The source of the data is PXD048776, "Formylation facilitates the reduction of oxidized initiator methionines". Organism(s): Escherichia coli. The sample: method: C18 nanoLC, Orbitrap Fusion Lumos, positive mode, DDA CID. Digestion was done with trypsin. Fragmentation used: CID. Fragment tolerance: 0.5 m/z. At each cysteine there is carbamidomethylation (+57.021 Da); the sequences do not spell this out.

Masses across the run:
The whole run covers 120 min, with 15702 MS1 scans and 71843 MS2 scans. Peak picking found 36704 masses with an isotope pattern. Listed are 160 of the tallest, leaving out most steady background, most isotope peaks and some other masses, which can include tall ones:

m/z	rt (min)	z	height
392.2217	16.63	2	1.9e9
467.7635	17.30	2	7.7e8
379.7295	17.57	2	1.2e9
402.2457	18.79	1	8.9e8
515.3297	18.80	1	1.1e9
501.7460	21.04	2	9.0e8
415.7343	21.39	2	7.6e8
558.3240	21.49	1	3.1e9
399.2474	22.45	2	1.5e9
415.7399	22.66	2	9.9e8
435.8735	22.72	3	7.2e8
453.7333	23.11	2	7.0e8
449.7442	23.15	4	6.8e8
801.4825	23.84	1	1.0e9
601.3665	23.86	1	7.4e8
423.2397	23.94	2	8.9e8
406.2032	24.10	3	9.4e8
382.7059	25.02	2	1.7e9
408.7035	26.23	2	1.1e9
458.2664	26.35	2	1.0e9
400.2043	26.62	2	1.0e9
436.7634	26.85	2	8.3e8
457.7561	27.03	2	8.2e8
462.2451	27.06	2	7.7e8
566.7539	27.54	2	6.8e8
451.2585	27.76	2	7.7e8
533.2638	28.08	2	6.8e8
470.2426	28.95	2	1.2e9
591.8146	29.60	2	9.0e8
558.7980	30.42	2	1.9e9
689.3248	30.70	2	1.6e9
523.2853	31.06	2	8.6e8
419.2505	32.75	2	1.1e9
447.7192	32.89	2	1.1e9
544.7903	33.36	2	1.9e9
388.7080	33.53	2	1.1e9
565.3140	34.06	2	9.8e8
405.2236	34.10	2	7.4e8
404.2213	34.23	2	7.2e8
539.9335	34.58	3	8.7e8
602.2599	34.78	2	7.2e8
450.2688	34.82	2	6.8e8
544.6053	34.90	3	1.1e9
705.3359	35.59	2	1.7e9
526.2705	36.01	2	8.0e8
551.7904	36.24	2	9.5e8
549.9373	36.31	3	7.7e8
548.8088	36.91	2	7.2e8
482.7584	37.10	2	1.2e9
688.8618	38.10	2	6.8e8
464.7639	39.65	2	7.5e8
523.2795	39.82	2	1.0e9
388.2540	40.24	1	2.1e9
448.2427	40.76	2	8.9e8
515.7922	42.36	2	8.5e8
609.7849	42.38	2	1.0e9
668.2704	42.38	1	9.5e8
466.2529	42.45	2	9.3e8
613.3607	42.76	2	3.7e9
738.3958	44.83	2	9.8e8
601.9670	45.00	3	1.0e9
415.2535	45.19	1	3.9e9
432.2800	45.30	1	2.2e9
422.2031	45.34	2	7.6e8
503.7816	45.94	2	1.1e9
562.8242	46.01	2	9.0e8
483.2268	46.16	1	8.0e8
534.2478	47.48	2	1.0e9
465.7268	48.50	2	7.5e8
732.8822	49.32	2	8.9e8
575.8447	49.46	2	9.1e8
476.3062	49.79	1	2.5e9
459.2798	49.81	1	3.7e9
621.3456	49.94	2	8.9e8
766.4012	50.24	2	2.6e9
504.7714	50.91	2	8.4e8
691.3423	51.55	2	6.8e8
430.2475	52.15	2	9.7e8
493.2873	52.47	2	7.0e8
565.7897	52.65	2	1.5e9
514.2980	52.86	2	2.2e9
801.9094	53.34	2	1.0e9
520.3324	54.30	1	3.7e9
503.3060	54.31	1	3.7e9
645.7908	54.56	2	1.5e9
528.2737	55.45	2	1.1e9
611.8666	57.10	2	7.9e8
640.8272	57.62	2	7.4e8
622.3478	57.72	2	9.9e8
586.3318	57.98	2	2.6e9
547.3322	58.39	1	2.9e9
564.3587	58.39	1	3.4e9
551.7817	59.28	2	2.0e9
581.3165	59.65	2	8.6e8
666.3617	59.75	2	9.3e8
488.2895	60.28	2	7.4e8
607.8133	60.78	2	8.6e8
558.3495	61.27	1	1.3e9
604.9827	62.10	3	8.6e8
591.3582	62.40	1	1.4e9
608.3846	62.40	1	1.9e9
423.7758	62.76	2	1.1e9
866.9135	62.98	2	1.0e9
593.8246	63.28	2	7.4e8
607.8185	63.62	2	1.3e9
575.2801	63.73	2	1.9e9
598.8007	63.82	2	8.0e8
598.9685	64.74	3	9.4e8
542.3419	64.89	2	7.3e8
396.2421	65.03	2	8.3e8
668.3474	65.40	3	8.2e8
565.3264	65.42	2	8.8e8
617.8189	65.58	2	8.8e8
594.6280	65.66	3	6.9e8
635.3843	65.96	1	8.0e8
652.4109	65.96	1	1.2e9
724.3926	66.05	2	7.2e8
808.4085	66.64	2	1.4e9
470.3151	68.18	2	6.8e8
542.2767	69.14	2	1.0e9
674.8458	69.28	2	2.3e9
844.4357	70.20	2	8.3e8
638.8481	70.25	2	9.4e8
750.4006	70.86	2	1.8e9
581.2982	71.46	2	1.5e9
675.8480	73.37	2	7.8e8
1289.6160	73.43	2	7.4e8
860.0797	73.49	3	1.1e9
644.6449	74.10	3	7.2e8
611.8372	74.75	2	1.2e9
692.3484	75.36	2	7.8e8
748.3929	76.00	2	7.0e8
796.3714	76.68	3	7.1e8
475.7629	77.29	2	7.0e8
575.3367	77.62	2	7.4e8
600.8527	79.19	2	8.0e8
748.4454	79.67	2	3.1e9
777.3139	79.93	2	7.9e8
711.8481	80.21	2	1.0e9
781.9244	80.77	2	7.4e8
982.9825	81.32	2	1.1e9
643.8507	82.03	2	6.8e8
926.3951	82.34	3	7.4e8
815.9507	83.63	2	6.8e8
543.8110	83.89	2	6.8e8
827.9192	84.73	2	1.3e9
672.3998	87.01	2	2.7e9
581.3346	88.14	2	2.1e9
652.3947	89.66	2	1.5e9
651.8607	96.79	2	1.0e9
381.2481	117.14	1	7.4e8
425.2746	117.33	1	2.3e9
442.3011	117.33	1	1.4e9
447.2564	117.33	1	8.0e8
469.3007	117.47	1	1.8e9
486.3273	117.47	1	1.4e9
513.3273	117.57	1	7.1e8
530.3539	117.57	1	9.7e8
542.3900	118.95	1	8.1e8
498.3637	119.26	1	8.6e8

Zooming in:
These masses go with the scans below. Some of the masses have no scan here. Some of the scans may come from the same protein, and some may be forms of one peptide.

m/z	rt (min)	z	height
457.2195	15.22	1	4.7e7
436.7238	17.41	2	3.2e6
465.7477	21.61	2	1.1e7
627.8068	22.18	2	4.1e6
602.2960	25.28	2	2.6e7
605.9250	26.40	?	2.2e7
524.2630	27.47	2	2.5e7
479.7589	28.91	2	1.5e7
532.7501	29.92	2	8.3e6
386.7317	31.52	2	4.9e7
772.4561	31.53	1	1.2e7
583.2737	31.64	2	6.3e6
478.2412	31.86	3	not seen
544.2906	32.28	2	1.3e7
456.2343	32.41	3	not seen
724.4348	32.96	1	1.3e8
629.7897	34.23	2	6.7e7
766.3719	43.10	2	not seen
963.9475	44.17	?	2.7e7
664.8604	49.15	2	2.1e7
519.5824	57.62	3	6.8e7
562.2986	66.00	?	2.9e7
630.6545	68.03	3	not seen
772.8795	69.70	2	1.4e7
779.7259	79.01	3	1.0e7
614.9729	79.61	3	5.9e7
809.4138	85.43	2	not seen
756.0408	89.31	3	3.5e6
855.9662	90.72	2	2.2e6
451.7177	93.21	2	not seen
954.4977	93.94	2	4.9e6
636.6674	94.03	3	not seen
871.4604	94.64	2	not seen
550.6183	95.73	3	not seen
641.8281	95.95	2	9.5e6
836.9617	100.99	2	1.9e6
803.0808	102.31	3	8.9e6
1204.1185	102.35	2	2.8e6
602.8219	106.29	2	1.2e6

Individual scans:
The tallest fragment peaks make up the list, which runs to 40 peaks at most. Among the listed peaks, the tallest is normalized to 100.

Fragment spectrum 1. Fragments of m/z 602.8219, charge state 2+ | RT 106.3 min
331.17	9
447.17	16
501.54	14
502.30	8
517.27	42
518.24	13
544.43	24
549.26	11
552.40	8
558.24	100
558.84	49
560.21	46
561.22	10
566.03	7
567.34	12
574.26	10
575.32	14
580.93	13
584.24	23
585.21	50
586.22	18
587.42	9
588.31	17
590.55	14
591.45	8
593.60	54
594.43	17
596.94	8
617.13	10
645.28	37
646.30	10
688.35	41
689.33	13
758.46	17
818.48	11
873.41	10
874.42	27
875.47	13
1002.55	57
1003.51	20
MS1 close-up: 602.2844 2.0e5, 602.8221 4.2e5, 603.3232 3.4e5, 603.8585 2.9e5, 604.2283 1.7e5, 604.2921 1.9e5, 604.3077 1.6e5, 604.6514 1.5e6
Proposed sequence: IFADLGAWQIA
Estimated confidence: almost certain, 99%
Other possibilities: none in contention
Explained peaks: 331.17: y3, 447.17: b4, 517.27: y4, 518.24: y4 iso1, 560.21: b5, 561.22: b5 iso1, 588.31: y5, 593.60: precursor-18^2, 645.28: y6, 646.30: y6 iso1, 688.35: b7, 689.33: b7 iso1, 758.46: y7, 873.41: y8, 874.42: b8, 875.47: b8 iso1, 1002.55: b9, 1003.51: b9 iso1

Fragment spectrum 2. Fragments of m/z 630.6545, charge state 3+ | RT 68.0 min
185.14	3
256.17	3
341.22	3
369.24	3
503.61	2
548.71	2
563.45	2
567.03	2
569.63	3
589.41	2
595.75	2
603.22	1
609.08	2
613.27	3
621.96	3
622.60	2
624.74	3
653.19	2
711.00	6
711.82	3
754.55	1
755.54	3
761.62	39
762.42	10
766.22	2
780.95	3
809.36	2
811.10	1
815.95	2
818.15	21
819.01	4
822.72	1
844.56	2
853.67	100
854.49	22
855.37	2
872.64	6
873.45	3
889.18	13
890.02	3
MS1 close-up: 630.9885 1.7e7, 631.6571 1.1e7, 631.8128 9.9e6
Proposed sequence: LAAITDWTAENVHHAIQ
Estimated confidence: almost certain, 99%
Other possibilities: none in contention
Explained peaks: 185.14: b2, 256.17: b3, 341.22: a4, 369.24: b4, 711.00: y12^2, 761.62: y13^2, 818.15: y14^2, 853.67: y15^2, 889.18: y16^2

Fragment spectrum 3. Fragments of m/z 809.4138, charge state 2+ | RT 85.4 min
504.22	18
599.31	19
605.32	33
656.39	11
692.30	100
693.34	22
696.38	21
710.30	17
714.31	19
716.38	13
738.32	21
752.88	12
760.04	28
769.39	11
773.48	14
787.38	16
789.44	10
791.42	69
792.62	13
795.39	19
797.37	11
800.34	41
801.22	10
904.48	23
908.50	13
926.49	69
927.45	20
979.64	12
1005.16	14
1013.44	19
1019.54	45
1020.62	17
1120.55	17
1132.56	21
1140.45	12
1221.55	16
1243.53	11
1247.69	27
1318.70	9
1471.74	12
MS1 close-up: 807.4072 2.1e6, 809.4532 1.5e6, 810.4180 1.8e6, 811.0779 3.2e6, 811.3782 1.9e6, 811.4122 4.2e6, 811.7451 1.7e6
Proposed sequence: ADLADLDVLSTEDLK
Estimated confidence: almost certain, 99%
Other possibilities: none in contention
Explained peaks: 504.22: y4, 599.31: b6, 605.32: y5, 692.30: y6, 693.34: y6 iso1, 696.38: b7-18, 714.31: b7, 716.38: y13^2, 787.38: y7-18, 795.39: b8-18, 800.34: precursor-18^2, 904.48: y8, 908.50: b9-18, 926.49: b9, 927.45: b9 iso1, 1013.44: b10, 1019.54: y9, 1020.62: y9 iso1, 1132.56: y10, 1243.53: b12, 1247.69: y11, 1318.70: y12, 1471.74: b14

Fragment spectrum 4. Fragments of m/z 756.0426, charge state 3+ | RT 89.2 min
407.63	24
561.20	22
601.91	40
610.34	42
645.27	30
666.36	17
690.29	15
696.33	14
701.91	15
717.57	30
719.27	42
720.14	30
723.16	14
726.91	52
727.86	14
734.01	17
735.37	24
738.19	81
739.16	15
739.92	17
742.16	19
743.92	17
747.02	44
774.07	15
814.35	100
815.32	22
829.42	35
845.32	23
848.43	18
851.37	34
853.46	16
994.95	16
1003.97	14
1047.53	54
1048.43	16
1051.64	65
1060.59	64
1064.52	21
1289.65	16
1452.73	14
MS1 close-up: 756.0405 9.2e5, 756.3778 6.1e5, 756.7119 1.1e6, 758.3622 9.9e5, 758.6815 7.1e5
Proposed sequence: M[Dioxidation]PIITFIDTPGAYPGVGAEER
Estimated confidence: highly likely, 85%
Other possibilities: none in contention
Explained peaks: 407.63: y8^2, 561.20: y5, 601.91: y12^2, 645.27: b12^2, 726.91: b13^2, 735.37: b6, 814.35: y8, 815.32: y8 iso1, 848.43: b7, 853.46: b16^2, 994.95: y19-17^2 or y19-18^2, 1003.97: y19^2, 1064.52: b9, 1289.65: b12, 1452.73: b13

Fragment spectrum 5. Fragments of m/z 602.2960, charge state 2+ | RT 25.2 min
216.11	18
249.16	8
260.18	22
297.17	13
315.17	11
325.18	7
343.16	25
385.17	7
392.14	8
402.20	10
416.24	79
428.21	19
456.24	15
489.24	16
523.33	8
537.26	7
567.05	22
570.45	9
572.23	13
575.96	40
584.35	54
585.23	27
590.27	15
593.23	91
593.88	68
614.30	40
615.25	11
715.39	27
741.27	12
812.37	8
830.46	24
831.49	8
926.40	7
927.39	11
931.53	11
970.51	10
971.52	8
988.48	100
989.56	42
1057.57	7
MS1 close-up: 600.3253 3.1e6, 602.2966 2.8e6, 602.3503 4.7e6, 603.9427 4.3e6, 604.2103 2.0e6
Proposed sequence: SQGTDTPEQLK
Estimated confidence: almost certain, 99%
Other possibilities: none in contention
Explained peaks: 216.11: b2, 260.18: y2, 489.24: b5, 572.23: b6-18, 590.27: b6, 593.23: precursor-18^2, 614.30: y5, 615.25: y5 iso1, 715.39: y6, 812.37: y7-18, 830.46: y7, 831.49: y7 iso1, 926.40: b9-18, 927.39: b9-17, 931.53: y8, 970.51: y9-18, 988.48: y9, 989.56: y9 iso1, 1057.57: b10

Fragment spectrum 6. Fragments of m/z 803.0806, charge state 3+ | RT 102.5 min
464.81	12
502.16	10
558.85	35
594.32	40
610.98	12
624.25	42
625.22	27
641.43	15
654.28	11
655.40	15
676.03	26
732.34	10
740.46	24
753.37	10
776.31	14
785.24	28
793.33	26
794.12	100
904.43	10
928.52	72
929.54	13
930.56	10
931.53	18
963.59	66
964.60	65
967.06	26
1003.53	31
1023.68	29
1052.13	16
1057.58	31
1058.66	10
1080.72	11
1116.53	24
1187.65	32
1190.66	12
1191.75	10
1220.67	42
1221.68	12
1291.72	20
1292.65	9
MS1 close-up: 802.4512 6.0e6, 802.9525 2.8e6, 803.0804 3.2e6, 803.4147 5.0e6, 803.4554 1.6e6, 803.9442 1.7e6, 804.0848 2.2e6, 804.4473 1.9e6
Proposed sequence: TQGAAAFEGAVIAYEPVWAIGTGK
Estimated confidence: highly likely, 90%
Other possibilities: none in contention
Explained peaks: 464.81: y9^2, 558.85: b12^2, 594.32: b13^2, 610.98: y11^2, 676.03: b14^2, 732.34: y7, 740.46: b15^2, 776.31: b8, 904.43: b10, 928.52: y9, 929.54: y9 iso1, 931.53: b18^2, 967.06: b19^2, 1003.53: b11, 1023.68: b20^2, 1052.13: b21^2 or y21-18^2, 1057.58: y10, 1058.66: y10 iso1, 1080.72: y22-18^2, 1116.53: b12, 1187.65: b13, 1220.67: y11, 1221.68: y11 iso1, 1291.72: y12, 1292.65: y12 iso1

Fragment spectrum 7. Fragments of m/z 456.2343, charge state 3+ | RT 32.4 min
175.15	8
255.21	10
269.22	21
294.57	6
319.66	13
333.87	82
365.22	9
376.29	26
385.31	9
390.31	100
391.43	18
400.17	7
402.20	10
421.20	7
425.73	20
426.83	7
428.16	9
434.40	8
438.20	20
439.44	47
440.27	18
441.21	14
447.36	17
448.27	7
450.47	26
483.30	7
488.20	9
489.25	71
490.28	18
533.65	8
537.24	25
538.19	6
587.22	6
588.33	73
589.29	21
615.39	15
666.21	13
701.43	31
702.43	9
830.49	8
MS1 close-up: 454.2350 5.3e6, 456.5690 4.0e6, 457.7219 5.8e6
Proposed sequence: HM[Dioxidation]VHELVSNLR
Estimated confidence: highly likely, 90%
Other possibilities: none in contention
Explained peaks: 175.15: y1, 269.22: b4^2, 294.57: y5^2, 333.87: b5^2, 390.31: b6^2, 400.17: b3, 402.20: y3, 439.44: b7^2, 450.47: precursor-18^3, 483.30: b8^2, 489.25: y4, 490.28: y4 iso1, 533.65: y9^2, 537.24: b4, 538.19: b4 iso1, 588.33: y5, 589.29: y5 iso1, 615.39: y10^2, 666.21: b5, 701.43: y6, 702.43: y6 iso1, 830.49: y7

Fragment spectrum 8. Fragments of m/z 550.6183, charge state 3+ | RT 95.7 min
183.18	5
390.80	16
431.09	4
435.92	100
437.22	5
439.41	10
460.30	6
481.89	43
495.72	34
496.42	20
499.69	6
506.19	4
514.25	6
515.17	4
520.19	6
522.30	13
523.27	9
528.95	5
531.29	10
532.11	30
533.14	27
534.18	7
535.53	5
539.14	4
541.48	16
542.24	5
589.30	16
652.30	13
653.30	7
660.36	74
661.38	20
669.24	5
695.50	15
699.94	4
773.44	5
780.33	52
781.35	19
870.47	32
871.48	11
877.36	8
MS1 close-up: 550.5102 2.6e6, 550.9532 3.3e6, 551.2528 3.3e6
Proposed sequence: FLDFEQPIAELEAK
Estimated confidence: almost certain, 99%
Other possibilities: none in contention
Explained peaks: 390.80: b6^2, 435.92: y8^2, 439.41: b7^2, 460.30: y4, 495.72: b8^2, 499.69: y9^2, 522.30: b9-18^2, 531.29: b9^2, 589.30: y5, 652.30: b5, 660.36: y6, 661.38: y6 iso1, 695.50: y12^2, 773.44: y7, 780.33: b6, 781.35: b6 iso1, 870.47: y8, 871.48: y8 iso1, 877.36: b7

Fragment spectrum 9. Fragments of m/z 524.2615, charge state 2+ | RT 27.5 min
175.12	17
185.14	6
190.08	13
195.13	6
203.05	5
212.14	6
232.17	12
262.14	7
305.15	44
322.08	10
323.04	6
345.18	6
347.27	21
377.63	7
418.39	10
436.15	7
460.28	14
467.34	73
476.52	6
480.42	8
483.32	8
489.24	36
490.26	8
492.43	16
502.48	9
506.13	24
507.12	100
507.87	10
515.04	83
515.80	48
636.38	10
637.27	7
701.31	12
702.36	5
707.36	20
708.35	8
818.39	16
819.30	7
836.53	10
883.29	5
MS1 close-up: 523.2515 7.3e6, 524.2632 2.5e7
Proposed sequence: NPEAM[Oxidation]AASLK
Estimated confidence: almost certain, 99%
Other possibilities: none in contention
Explained peaks: 195.13: b2-17, 212.14: b2, 347.27: y3, 418.39: y4, 467.34: y9^2, 489.24: y5, 490.26: y5 iso1, 515.04: precursor-18^2, 636.38: y6, 701.31: b7, 702.36: b7 iso1, 707.36: y7, 708.35: y7 iso1, 818.39: y8-18, 819.30: y8-18 iso1, 836.53: y8, 883.29: b9-18

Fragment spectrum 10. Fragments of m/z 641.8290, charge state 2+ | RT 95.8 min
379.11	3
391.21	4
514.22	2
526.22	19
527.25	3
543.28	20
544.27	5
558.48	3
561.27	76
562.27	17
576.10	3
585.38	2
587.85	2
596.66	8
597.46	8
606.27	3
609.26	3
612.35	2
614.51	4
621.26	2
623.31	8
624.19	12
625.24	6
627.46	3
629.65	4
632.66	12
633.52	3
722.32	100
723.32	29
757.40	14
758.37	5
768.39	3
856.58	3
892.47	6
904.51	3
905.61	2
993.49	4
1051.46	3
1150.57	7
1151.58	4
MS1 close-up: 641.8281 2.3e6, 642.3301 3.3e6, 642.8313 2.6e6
Proposed sequence: AFATGLPVFM[Oxidation]VN
Estimated confidence: almost certain, 99%
Other possibilities: none in contention
Explained peaks: 379.11: y3, 391.21: b4, 526.22: y4, 527.25: y4 iso1, 543.28: b6-18, 544.27: b6-18 iso1, 561.27: b6, 562.27: b6 iso1, 625.24: y5, 632.66: precursor-18^2, 722.32: y6, 723.32: y6 iso1, 757.40: b8, 758.37: b8 iso1, 892.47: y8, 904.51: b9, 905.61: b9 iso1, 993.49: y9, 1051.46: b10, 1150.57: b11, 1151.58: b11 iso1

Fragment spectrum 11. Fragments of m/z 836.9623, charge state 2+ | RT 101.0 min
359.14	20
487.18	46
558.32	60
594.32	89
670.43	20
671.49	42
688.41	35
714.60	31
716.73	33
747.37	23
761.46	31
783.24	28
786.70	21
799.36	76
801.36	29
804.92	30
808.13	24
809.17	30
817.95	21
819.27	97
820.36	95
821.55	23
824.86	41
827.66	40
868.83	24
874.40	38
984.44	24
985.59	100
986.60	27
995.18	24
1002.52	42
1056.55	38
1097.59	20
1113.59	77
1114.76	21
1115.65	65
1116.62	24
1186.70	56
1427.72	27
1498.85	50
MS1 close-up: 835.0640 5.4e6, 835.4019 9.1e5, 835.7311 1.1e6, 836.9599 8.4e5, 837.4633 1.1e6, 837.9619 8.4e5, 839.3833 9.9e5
Compared with scan 1, this peptide measures about 468.28 Da heavier. The peaks in common include that scan's b7, b8 and b9. Shifted by that mass: that scan's y3 to 799.36 (y7 here), y4 to 985.59 (y8 here), y5 to 1056.55 (y9 here), y6 to 1113.59 (y10 here).
Proposed sequence: IFADLGAWQIAQLAR
Estimated confidence: almost certain, 99%
Other possibilities: none in contention
Explained peaks: 359.14: y3, 487.18: y4, 558.32: y5, 670.43: b7-18, 671.49: y6 or y12^2, 688.41: b7, 799.36: y7, 827.66: precursor-18^2, 874.40: b8, 984.44: b9-18, 985.59: y8, 986.60: y8 iso1, 1002.52: b9, 1056.55: y9, 1097.59: b10-18, 1113.59: y10, 1114.76: y10 iso1, 1115.65: b10, 1116.62: b10 iso1, 1186.70: b11, 1427.72: b13, 1498.85: b14

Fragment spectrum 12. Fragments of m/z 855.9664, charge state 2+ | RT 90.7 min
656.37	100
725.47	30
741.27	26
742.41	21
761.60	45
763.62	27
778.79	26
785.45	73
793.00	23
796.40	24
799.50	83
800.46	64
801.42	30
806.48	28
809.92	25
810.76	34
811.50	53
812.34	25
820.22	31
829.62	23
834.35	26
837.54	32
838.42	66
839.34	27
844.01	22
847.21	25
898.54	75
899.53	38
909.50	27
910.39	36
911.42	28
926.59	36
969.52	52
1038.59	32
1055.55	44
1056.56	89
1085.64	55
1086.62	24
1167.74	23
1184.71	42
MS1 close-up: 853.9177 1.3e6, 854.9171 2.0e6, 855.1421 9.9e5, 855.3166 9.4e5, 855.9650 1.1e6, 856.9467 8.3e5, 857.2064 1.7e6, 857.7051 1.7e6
Proposed sequence: LADNLQSALEPILADK
Estimated confidence: almost certain, 99%
Other possibilities: none in contention
Explained peaks: 656.37: y6, 742.41: b7, 785.45: y7, 796.40: b8-17, 799.50: y15^2, 847.21: precursor-18^2, 898.54: y8, 899.53: y8 iso1, 909.50: b9-17, 926.59: b9, 969.52: y9, 1055.55: b10, 1056.56: y10, 1184.71: y11

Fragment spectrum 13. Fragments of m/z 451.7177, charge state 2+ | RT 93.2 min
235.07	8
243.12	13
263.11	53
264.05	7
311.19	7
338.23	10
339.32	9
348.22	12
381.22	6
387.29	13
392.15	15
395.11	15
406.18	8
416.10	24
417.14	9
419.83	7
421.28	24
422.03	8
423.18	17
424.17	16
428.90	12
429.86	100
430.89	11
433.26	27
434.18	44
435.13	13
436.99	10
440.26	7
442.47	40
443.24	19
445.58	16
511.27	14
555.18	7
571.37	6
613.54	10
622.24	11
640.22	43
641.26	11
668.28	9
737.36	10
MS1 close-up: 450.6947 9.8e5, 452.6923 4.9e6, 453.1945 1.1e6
Proposed sequence: SFIYEPF
Estimated confidence: almost certain, 99%
Other possibilities: none in contention
Explained peaks: 235.07: b2, 263.11: y2, 348.22: b3, 392.15: y3, 442.47: precursor-18^2, 511.27: b4, 555.18: y4, 622.24: b5-18, 640.22: b5, 641.26: b5 iso1, 668.28: y5, 737.36: b6

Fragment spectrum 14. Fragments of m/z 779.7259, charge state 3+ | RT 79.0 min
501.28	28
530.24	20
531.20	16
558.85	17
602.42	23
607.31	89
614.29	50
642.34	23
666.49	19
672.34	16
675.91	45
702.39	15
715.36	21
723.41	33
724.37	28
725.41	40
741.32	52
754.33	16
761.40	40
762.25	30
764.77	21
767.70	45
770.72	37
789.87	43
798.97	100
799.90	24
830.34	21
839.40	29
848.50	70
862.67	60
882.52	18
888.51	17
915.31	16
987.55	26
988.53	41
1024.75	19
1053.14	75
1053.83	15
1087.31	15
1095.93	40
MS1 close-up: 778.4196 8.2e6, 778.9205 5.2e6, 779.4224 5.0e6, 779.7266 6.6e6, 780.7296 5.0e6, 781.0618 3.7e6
Against scan 5, this peptide measures about 1133.58 Da heavier. Shared peaks include that scan's y5, y6, y7 and y9.
Proposed sequence: TLNAEIVFVM[Oxidation]SQGTDTPEQLK
Estimated confidence: almost certain, 99%
Other possibilities: none in contention
Explained peaks: 501.28: a5, 558.85: y10^2 or b10-18^2, 602.42: y11^2 or b11-18^2, 614.29: y5, 642.34: b6, 666.49: b12-18^2, 675.91: y12^2, 715.36: y6, 723.41: b7-18, 725.41: y13^2, 741.32: b7, 754.33: b14^2, 798.97: y14^2, 830.34: y7, 839.40: y15-18^2, 848.50: y15^2, 862.67: b16^2, 888.51: b8, 987.55: b9, 988.53: y9, 1095.93: b20^2

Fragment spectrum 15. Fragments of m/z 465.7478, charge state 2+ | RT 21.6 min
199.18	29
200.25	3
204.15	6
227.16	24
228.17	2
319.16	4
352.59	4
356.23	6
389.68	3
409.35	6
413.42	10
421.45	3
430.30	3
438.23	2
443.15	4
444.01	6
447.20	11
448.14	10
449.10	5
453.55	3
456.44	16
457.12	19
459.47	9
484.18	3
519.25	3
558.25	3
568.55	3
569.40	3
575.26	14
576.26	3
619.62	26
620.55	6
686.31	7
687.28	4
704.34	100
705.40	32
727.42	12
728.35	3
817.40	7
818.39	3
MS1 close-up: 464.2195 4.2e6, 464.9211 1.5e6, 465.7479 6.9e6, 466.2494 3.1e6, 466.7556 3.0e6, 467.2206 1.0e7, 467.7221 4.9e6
Proposed sequence: LLEQQDGK
Estimated confidence: almost certain, 99%
Other possibilities: none in contention
Explained peaks: 199.18: a2, 204.15: y2, 227.16: b2, 319.16: y3, 356.23: b3, 409.35: y7^2, 447.20: y4, 484.18: b4, 558.25: y5-17, 575.26: y5, 576.26: y5 iso1, 686.31: y6-18, 704.34: y6, 705.40: y6 iso1, 727.42: b6, 728.35: b6 iso1, 817.40: y7, 818.39: y7 iso1

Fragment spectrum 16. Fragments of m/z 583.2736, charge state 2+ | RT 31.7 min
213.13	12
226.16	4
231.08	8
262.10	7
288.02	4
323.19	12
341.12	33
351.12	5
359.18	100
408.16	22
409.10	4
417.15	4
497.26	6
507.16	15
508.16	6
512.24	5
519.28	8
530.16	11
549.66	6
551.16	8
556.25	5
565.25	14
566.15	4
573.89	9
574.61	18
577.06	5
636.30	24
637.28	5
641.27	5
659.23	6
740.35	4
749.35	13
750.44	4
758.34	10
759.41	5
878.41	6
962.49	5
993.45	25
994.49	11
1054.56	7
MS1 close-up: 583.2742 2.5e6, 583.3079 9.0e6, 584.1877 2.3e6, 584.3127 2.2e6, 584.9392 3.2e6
Proposed sequence: TADELEVGM[Oxidation]GK
Estimated confidence: almost certain, 99%
Other possibilities: none in contention
Explained peaks: 288.02: b3, 351.12: y3, 408.16: y4, 409.10: y4 iso1, 417.15: b4, 497.26: y9^2, 507.16: y5, 508.16: y5 iso1, 512.24: b5-18, 530.16: b5, 636.30: y6, 637.28: y6 iso1, 641.27: b6-18, 659.23: b6, 740.35: b7-18, 749.35: y7, 750.44: y7 iso1, 758.34: b7, 759.41: b7 iso1, 878.41: y8, 962.49: b9, 993.45: y9, 994.49: y9 iso1

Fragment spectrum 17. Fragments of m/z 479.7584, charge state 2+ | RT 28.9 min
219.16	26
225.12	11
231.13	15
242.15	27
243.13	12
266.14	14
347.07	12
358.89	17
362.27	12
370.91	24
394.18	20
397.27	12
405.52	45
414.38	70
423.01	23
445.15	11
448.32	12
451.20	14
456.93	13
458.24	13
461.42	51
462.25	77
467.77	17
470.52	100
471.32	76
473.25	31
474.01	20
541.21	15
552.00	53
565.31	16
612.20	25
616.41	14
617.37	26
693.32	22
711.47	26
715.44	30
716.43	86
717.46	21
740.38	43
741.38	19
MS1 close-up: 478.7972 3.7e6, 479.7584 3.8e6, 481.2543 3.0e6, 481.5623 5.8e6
Proposed sequence: KHQFAQSL
Estimated confidence: almost certain, 98%
Other possibilities: none in contention
Explained peaks: 219.16: y2, 266.14: b2, 347.07: y3, 394.18: b3, 414.38: b7^2, 470.52: precursor-18^2, 541.21: b4, 565.31: y5, 612.20: b5, 693.32: y6, 740.38: b6, 741.38: b6 iso1

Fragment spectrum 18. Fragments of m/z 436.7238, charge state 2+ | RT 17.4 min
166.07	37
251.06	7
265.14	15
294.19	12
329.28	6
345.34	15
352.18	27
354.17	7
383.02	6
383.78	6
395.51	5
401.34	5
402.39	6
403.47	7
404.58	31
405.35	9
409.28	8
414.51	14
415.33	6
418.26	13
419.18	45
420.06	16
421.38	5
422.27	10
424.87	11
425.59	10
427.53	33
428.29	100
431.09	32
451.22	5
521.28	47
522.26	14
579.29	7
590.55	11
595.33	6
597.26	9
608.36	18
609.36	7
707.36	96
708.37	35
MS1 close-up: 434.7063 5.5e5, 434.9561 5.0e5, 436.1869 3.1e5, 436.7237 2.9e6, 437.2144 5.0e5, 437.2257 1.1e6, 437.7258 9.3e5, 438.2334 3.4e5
Proposed sequence: RHGAVSVM[Oxidation]
Estimated confidence: almost certain, 99%
Other possibilities: none in contention
Explained peaks: 166.07: y1, 265.14: y2, 294.19: b2, 352.18: y3, 354.17: b7^2, 422.27: b4, 427.53: precursor-18^2, 451.22: y4, 521.28: b5, 522.26: y5, 579.29: y6, 608.36: b6, 609.36: b6 iso1, 707.36: b7, 708.37: b7 iso1

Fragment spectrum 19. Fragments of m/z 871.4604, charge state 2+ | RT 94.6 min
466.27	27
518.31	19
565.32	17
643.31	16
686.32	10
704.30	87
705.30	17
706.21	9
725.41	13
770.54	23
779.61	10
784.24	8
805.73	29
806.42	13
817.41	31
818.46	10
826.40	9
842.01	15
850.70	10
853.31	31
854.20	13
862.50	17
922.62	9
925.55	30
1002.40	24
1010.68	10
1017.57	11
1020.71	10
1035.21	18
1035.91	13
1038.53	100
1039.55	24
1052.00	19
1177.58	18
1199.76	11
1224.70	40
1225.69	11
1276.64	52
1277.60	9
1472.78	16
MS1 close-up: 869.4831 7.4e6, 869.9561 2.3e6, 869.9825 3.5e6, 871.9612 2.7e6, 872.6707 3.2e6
Proposed sequence: LGVPVVCTVIGEGGSGGAL
Estimated confidence: highly likely, 90%
Other possibilities: none in contention
Explained peaks: 466.27: b5, 518.31: y7, 565.32: b6, 686.32: y9-18, 704.30: y9, 705.30: y9 iso1, 725.41: b7, 817.41: y10, 818.46: y10 iso1, 826.40: b8, 862.50: precursor-18^2, 925.55: b9, 1017.57: y12, 1038.53: b10, 1039.55: b10 iso1, 1177.58: y13, 1224.70: b12, 1225.69: b12 iso1, 1276.64: y14, 1277.60: y14 iso1, 1472.78: y16

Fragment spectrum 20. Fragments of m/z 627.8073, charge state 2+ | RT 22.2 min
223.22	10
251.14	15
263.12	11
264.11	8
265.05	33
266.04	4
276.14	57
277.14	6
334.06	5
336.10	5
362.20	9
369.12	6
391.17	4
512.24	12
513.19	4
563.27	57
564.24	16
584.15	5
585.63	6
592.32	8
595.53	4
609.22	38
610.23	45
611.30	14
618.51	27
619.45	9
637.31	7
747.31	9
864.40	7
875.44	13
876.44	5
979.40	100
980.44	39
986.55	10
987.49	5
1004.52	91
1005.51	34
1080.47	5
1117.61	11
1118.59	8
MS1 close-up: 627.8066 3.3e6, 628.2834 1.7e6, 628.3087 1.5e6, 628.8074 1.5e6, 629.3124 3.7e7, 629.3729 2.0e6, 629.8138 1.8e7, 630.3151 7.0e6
Proposed sequence: HIEQENIDTR
Estimated confidence: almost certain, 99%
Other possibilities: none in contention
Explained peaks: 223.22: a2, 251.14: b2, 276.14: y2, 362.20: b3-18, 391.17: y3, 618.51: y5, 619.45: y5 iso1, 637.31: b5, 747.31: y6, 864.40: b7, 875.44: y7, 876.44: y7 iso1, 979.40: b8, 980.44: b8 iso1, 986.55: y8-18, 1004.52: y8, 1005.51: y8 iso1, 1080.47: b9, 1117.61: y9, 1118.59: y9 iso1

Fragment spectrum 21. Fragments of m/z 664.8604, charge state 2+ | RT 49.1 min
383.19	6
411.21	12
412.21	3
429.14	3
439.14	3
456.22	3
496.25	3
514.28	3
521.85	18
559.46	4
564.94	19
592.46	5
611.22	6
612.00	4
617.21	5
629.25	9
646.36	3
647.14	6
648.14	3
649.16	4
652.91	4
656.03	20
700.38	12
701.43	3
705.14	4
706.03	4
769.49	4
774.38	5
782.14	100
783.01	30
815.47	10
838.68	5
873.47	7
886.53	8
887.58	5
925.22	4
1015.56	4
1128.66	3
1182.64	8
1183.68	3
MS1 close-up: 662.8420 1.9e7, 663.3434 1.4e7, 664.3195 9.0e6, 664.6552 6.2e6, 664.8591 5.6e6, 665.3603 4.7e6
Proposed sequence: TVLEADPM[Oxidation]PVIK
Estimated confidence: almost certain, 99%
Other possibilities: none in contention
Explained peaks: 456.22: y4, 496.25: b5-18, 514.28: b5, 564.94: y10^2, 629.25: b6, 656.03: precursor-18^2, 700.38: y6, 701.43: y6 iso1, 815.47: y7, 873.47: b8, 886.53: y8, 887.58: y8 iso1, 1015.56: y9, 1128.66: y10, 1182.64: b11, 1183.68: b11 iso1

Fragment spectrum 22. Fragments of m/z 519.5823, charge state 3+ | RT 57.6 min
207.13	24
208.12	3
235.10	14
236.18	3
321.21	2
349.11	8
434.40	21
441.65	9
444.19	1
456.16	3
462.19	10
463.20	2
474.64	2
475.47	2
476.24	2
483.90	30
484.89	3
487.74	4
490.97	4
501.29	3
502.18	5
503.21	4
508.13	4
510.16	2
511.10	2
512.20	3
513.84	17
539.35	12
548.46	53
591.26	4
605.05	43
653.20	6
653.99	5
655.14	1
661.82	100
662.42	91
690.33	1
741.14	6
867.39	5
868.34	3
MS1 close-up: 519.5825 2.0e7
Proposed sequence: SFNLEVPVDDHER
Estimated confidence: almost certain, 99%
Other possibilities: none in contention
Explained peaks: 207.13: a2, 235.10: b2, 349.11: b3, 434.40: y7^2, 441.65: y11^3, 462.19: b4, 463.20: b4 iso1, 483.90: y8^2, 501.29: b9^2, 513.84: precursor-18^3, 539.35: y9-18^2 or y4-17, 548.46: y9^2, 591.26: b5, 605.05: y10^2, 661.82: y11^2, 690.33: b6, 867.39: y7, 868.34: y7 iso1

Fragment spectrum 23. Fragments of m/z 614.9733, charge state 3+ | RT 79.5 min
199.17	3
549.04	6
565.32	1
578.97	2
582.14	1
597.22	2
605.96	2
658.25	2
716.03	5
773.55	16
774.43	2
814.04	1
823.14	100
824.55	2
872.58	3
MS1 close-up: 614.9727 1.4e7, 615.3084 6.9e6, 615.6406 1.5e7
Proposed sequence: VVVDDWDM[Oxidation]EITHVIR
Estimated confidence: highly likely, 90%
Other possibilities: none in contention
Explained peaks: 199.17: b2, 549.04: y13^3, 658.25: y10^2, 716.03: y11^2, 773.55: y12^2, 823.14: y13^2, 872.58: y14^2

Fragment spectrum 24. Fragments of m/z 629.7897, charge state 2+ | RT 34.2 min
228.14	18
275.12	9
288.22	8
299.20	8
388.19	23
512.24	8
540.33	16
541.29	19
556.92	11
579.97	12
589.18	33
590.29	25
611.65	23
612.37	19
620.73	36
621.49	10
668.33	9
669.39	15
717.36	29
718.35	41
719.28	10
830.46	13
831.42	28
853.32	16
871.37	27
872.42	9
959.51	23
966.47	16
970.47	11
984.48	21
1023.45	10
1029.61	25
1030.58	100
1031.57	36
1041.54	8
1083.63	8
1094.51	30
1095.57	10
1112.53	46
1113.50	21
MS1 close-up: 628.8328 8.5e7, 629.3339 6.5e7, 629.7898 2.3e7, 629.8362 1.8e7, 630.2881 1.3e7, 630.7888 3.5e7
Proposed sequence: EAEGSHIM[Oxidation]LGAQ
Estimated confidence: almost certain, 99%
Other possibilities: none in contention
Explained peaks: 275.12: y3, 388.19: y4, 620.73: precursor-18^2, 853.32: b8-18, 871.37: b8, 872.42: y8, 966.47: b9-18, 984.48: b9, 1023.45: b10-18, 1041.54: b10, 1094.51: b11-18, 1095.57: b11-18 iso1, 1112.53: b11, 1113.50: b11 iso1

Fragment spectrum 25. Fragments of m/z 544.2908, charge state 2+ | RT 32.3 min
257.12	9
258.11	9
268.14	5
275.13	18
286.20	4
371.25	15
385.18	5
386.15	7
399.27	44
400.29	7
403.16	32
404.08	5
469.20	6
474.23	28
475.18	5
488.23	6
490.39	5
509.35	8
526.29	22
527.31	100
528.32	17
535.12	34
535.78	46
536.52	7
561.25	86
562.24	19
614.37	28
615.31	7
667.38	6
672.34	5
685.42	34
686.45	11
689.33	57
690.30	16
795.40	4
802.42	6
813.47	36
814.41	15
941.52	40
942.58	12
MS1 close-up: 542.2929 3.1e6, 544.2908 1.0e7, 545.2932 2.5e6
Proposed sequence: LTAIQSAQQQ
Estimated confidence: almost certain, 99%
Other possibilities: none in contention
Explained peaks: 257.12: y2-18, 268.14: b3-18, 275.13: y2, 286.20: b3, 371.25: a4, 385.18: y3-18, 386.15: y3-17, 399.27: b4, 400.29: b4 iso1, 403.16: y3, 404.08: y3 iso1, 474.23: y4, 475.18: y4 iso1, 509.35: b5-18, 527.31: b5, 528.32: b5 iso1, 535.78: precursor-18^2, 561.25: y5, 562.24: y5 iso1, 614.37: b6, 615.31: b6 iso1, 667.38: b7-18, 672.34: y6-17, 685.42: b7, 686.45: b7 iso1, 689.33: y6, 690.30: y6 iso1, 795.40: b8-18, 802.42: y7, 813.47: b8, 814.41: b8 iso1, 941.52: b9, 942.58: b9 iso1

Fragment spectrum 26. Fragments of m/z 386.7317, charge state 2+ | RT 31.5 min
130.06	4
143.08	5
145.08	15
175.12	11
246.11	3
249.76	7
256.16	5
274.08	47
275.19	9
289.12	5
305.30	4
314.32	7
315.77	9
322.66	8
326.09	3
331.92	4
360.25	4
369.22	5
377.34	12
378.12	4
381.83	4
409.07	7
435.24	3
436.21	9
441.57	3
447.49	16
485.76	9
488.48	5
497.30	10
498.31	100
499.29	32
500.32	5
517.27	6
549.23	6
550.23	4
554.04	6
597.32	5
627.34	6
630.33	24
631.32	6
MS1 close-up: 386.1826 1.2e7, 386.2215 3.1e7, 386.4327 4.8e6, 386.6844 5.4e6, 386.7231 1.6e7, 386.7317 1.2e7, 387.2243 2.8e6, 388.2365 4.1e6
Proposed sequence: AALIEKQ
Estimated confidence: highly likely, 90%
Other possibilities: none in contention
Explained peaks: 130.06: y1-17, 143.08: b2, 256.16: b3, 315.77: y5^2, 369.22: b4, 498.31: b5, 499.29: b5 iso1, 517.27: y4, 630.33: y5, 631.32: y5 iso1

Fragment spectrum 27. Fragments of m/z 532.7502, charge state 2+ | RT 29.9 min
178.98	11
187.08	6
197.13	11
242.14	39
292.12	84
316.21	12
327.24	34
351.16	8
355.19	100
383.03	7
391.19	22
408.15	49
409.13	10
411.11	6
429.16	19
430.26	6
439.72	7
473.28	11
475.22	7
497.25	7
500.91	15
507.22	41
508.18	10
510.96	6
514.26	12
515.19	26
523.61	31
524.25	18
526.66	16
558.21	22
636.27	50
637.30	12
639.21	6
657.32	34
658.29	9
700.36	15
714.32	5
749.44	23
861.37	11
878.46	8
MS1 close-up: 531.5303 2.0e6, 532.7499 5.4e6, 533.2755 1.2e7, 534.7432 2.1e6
Relative to scan 16, the neutral mass is about 101.05 Da lighter. The peaks in common include that scan's y3, y4, y5, y6, y7, y8 and y9^2. Shifted by that mass: that scan's b4 to 316.21 (b3 here), b5 to 429.16 (b4 here), b6 to 558.21 (b5 here), b7 to 657.32 (b6 here), b9 to 861.37 (b8 here).
Proposed sequence: ADELEVGM[Oxidation]GK
Estimated confidence: almost certain, 99%
Other possibilities: none in contention
Explained peaks: 316.21: b3, 351.16: y3, 391.19: y4-17, 408.15: y4, 409.13: y4 iso1, 411.11: b4-18, 429.16: b4, 430.26: b4 iso1, 439.72: y8^2, 497.25: y9^2, 507.22: y5, 508.18: y5 iso1, 523.61: precursor-18^2, 558.21: b5, 636.27: y6, 637.30: y6 iso1, 639.21: b6-18, 657.32: b6, 658.29: b6 iso1, 714.32: b7, 749.44: y7, 861.37: b8, 878.46: y8

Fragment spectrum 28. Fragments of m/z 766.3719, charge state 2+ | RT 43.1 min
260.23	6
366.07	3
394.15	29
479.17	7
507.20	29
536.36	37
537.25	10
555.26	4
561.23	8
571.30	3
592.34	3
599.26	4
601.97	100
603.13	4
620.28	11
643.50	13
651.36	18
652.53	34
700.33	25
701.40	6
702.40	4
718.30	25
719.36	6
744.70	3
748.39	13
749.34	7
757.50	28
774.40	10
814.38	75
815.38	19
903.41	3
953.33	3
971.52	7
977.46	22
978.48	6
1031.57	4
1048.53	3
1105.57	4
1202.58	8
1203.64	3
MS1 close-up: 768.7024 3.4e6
Compared with scan 4, this peptide measures about 734.38 Da lighter. Recurring here: scan 4's y5, y8 and y12^2. Shifted by that mass: scan 4's b12 to 555.26 (b6 here), b13 to 718.30 (b7 here).
Proposed sequence: IDTPGAYPGVGAEER
Estimated confidence: almost certain, 99%
Other possibilities: none in contention
Explained peaks: 555.26: b6, 561.23: y5, 601.97: y12^2, 643.50: y13-18^2, 652.53: y13^2, 700.33: b7-18 or y7-17, 718.30: b7, 719.36: b7 iso1, 757.50: precursor-18^2, 814.38: y8, 953.33: b10-18, 971.52: b10, 977.46: y9, 978.48: y9 iso1, 1031.57: y10-17, 1048.53: y10, 1105.57: y11, 1202.58: y12, 1203.64: y12 iso1

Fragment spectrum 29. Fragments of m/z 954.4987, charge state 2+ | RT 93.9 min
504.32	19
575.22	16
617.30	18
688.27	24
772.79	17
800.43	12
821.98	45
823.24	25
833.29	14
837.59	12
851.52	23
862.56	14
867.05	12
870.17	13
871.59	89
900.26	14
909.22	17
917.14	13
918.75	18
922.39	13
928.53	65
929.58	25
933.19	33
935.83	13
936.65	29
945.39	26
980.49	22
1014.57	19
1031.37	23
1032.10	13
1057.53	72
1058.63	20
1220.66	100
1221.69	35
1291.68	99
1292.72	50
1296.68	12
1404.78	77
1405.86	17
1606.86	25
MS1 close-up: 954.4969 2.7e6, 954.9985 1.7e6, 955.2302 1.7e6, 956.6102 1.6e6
Relative to scan 6, this peptide measures about 499.24 Da lighter. The peaks in common include that scan's y9, y10, y11 and y12. Moved by the same mass: scan 6's b11 to 504.32 (b5 here), b12 to 617.30 (b6 here), b13 to 688.27 (b7 here).
Proposed sequence: FEGAVIAYEPVWAIGTGK
Estimated confidence: highly likely, 90%
Other possibilities: none in contention
Explained peaks: 504.32: b5, 617.30: b6, 688.27: b7, 833.29: b8-18, 851.52: b8, 928.53: y9, 929.58: y9 iso1, 945.39: precursor-18^2, 980.49: b9, 1057.53: y10, 1058.63: y10 iso1, 1220.66: y11, 1221.69: y11 iso1, 1291.68: y12, 1292.72: y12 iso1, 1404.78: y13, 1405.86: y13 iso1

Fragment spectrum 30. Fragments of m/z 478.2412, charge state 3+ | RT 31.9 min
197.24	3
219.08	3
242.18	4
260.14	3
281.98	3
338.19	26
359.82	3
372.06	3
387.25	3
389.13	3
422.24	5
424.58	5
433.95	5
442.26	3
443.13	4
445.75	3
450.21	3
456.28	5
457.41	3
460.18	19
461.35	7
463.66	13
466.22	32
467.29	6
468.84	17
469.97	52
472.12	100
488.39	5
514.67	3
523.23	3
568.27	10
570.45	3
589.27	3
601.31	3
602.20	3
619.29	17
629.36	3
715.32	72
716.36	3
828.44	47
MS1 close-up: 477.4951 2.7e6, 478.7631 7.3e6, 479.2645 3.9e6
Proposed sequence: TGGDAPDQTTTIVR at M+1
Estimated confidence: more likely than not, 70%
Other possibilities: none in contention
Explained peaks: 387.25: y3, 422.24: b9^2, 463.66: b10-18^2, 472.12: precursor-18^3, 488.39: y4, 523.23: b11^2, 589.27: y5

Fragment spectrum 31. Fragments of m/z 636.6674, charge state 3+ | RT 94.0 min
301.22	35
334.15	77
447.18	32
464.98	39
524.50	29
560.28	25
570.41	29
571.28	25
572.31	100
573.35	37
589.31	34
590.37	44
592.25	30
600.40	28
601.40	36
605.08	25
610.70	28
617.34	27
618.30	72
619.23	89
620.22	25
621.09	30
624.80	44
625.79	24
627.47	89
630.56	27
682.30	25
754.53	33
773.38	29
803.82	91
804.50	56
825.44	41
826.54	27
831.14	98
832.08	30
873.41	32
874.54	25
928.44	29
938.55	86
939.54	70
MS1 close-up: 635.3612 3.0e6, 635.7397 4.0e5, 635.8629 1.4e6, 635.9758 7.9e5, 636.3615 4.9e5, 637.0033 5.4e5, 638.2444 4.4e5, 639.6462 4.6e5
Proposed sequence: no peptide assigned

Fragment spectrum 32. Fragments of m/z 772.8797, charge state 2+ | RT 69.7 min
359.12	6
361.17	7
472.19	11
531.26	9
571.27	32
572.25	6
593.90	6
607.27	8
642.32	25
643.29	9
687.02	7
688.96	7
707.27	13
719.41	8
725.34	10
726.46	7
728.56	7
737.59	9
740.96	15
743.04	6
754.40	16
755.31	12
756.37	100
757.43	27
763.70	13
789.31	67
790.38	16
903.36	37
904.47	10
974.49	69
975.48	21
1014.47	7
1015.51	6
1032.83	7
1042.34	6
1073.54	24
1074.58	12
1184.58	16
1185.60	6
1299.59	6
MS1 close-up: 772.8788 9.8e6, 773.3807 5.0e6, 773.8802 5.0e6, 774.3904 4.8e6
Proposed sequence: GDWLVAM[Oxidation]PQGLDAR
Estimated confidence: almost certain, 99%
Other possibilities: none in contention
Explained peaks: 359.12: b3, 361.17: y3, 472.19: b4, 531.26: y5, 571.27: b5, 572.25: b5 iso1, 593.90: y11^2, 642.32: b6, 643.29: b6 iso1, 687.02: y12^2, 756.37: y7, 757.43: y7 iso1, 763.70: precursor-18^2, 789.31: b7, 790.38: b7 iso1, 903.36: y8, 904.47: y8 iso1, 974.49: y9, 975.48: y9 iso1, 1014.47: b9, 1073.54: y10, 1074.58: y10 iso1, 1184.58: b11, 1185.60: b11 iso1, 1299.59: b12

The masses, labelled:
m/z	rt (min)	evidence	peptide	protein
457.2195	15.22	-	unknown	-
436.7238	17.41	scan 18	RHGAVSVM[Oxidation]	gltX
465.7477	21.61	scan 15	LLEQQDGK	acuI
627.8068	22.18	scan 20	HIEQENIDTR	gltX
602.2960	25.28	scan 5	SQGTDTPEQLK	pta
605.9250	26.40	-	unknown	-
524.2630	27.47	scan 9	NPEAM[Oxidation]AASLK	accA
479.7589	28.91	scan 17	KHQFAQSL	pta
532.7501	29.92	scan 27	ADELEVGM[Oxidation]GK	gltX
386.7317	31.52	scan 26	AALIEKQ	pspA
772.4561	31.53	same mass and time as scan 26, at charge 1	AALIEKQ	pspA
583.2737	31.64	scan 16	TADELEVGM[Oxidation]GK	gltX
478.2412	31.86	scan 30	TGGDAPDQTTTIVR at M+1 (uncertain)	pta, if the peptide is right
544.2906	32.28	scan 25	LTAIQSAQQQ	pta
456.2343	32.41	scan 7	HM[Dioxidation]VHELVSNLR	tpiA
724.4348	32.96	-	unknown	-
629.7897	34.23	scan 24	EAEGSHIM[Oxidation]LGAQ	tpiA
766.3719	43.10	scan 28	IDTPGAYPGVGAEER	accA
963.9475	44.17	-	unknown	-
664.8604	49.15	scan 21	TVLEADPM[Oxidation]PVIK	ybhA
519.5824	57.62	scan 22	SFNLEVPVDDHER	pta
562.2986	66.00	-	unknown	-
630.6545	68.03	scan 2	LAAITDWTAENVHHAIQ	gltX
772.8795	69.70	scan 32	GDWLVAM[Oxidation]PQGLDAR	acuI
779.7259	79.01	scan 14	TLNAEIVFVM[Oxidation]SQGTDTPEQLK	pta
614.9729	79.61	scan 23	VVVDDWDM[Oxidation]EITHVIR	gltX
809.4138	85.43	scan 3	ADLADLDVLSTEDLK	accA
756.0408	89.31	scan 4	M[Dioxidation]PIITFIDTPGAYPGVGAEER	accA
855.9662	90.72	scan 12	LADNLQSALEPILADK	cdd
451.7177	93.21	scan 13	SFIYEPF	lepB
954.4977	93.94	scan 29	FEGAVIAYEPVWAIGTGK	tpiA
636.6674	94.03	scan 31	unknown	-
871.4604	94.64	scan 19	LGVPVVCTVIGEGGSGGAL	accA
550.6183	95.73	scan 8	FLDFEQPIAELEAK	accA
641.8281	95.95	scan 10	AFATGLPVFM[Oxidation]VN	pta
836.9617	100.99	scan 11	IFADLGAWQIAQLAR	accA
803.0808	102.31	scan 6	TQGAAAFEGAVIAYEPVWAIGTGK	tpiA
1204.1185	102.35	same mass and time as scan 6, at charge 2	TQGAAAFEGAVIAYEPVWAIGTGK	tpiA
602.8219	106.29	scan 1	IFADLGAWQIA	accA

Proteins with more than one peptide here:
- Scans 1, 3, 4, 8, 9, 11, 19 and 28: 8 peptides of Acetyl-coenzyme A carboxylase carboxyl transferase subunit alpha (accA, P0ABD6). These scans cover residues 5-18, 54-68, 155-175, 191-209, 278-287 and 292-306 of its 319 residues.
- Scans 2, 16, 18, 20, 23 and 27: 6 peptides of Glutamate--tRNA ligase (gltX, P04805). These scans cover residues 185-199, 241-248, 326-335, 395-411 and 413-423 of its 471 residues.
- Scans 5, 10, 14, 17, 22 and 25: 6 peptides of Phosphate acetyltransferase (pta, P0A9M8). These scans cover residues 115-122, 129-149, 322-333, 345-357 and 705-714 of its 714 residues. Scan 30 may belong here too.
- Scans 6, 7, 24 and 29: 4 peptides of Triosephosphate isomerase (tpiA, P0A860). These scans cover residues 17-27, 53-64 and 153-176 of its 255 residues.
- Scans 15 and 32: 2 peptides of Probable acrylyl-CoA reductase AcuI (acuI, P26646). These scans cover residues 5-12 and 106-119 of its 324 residues.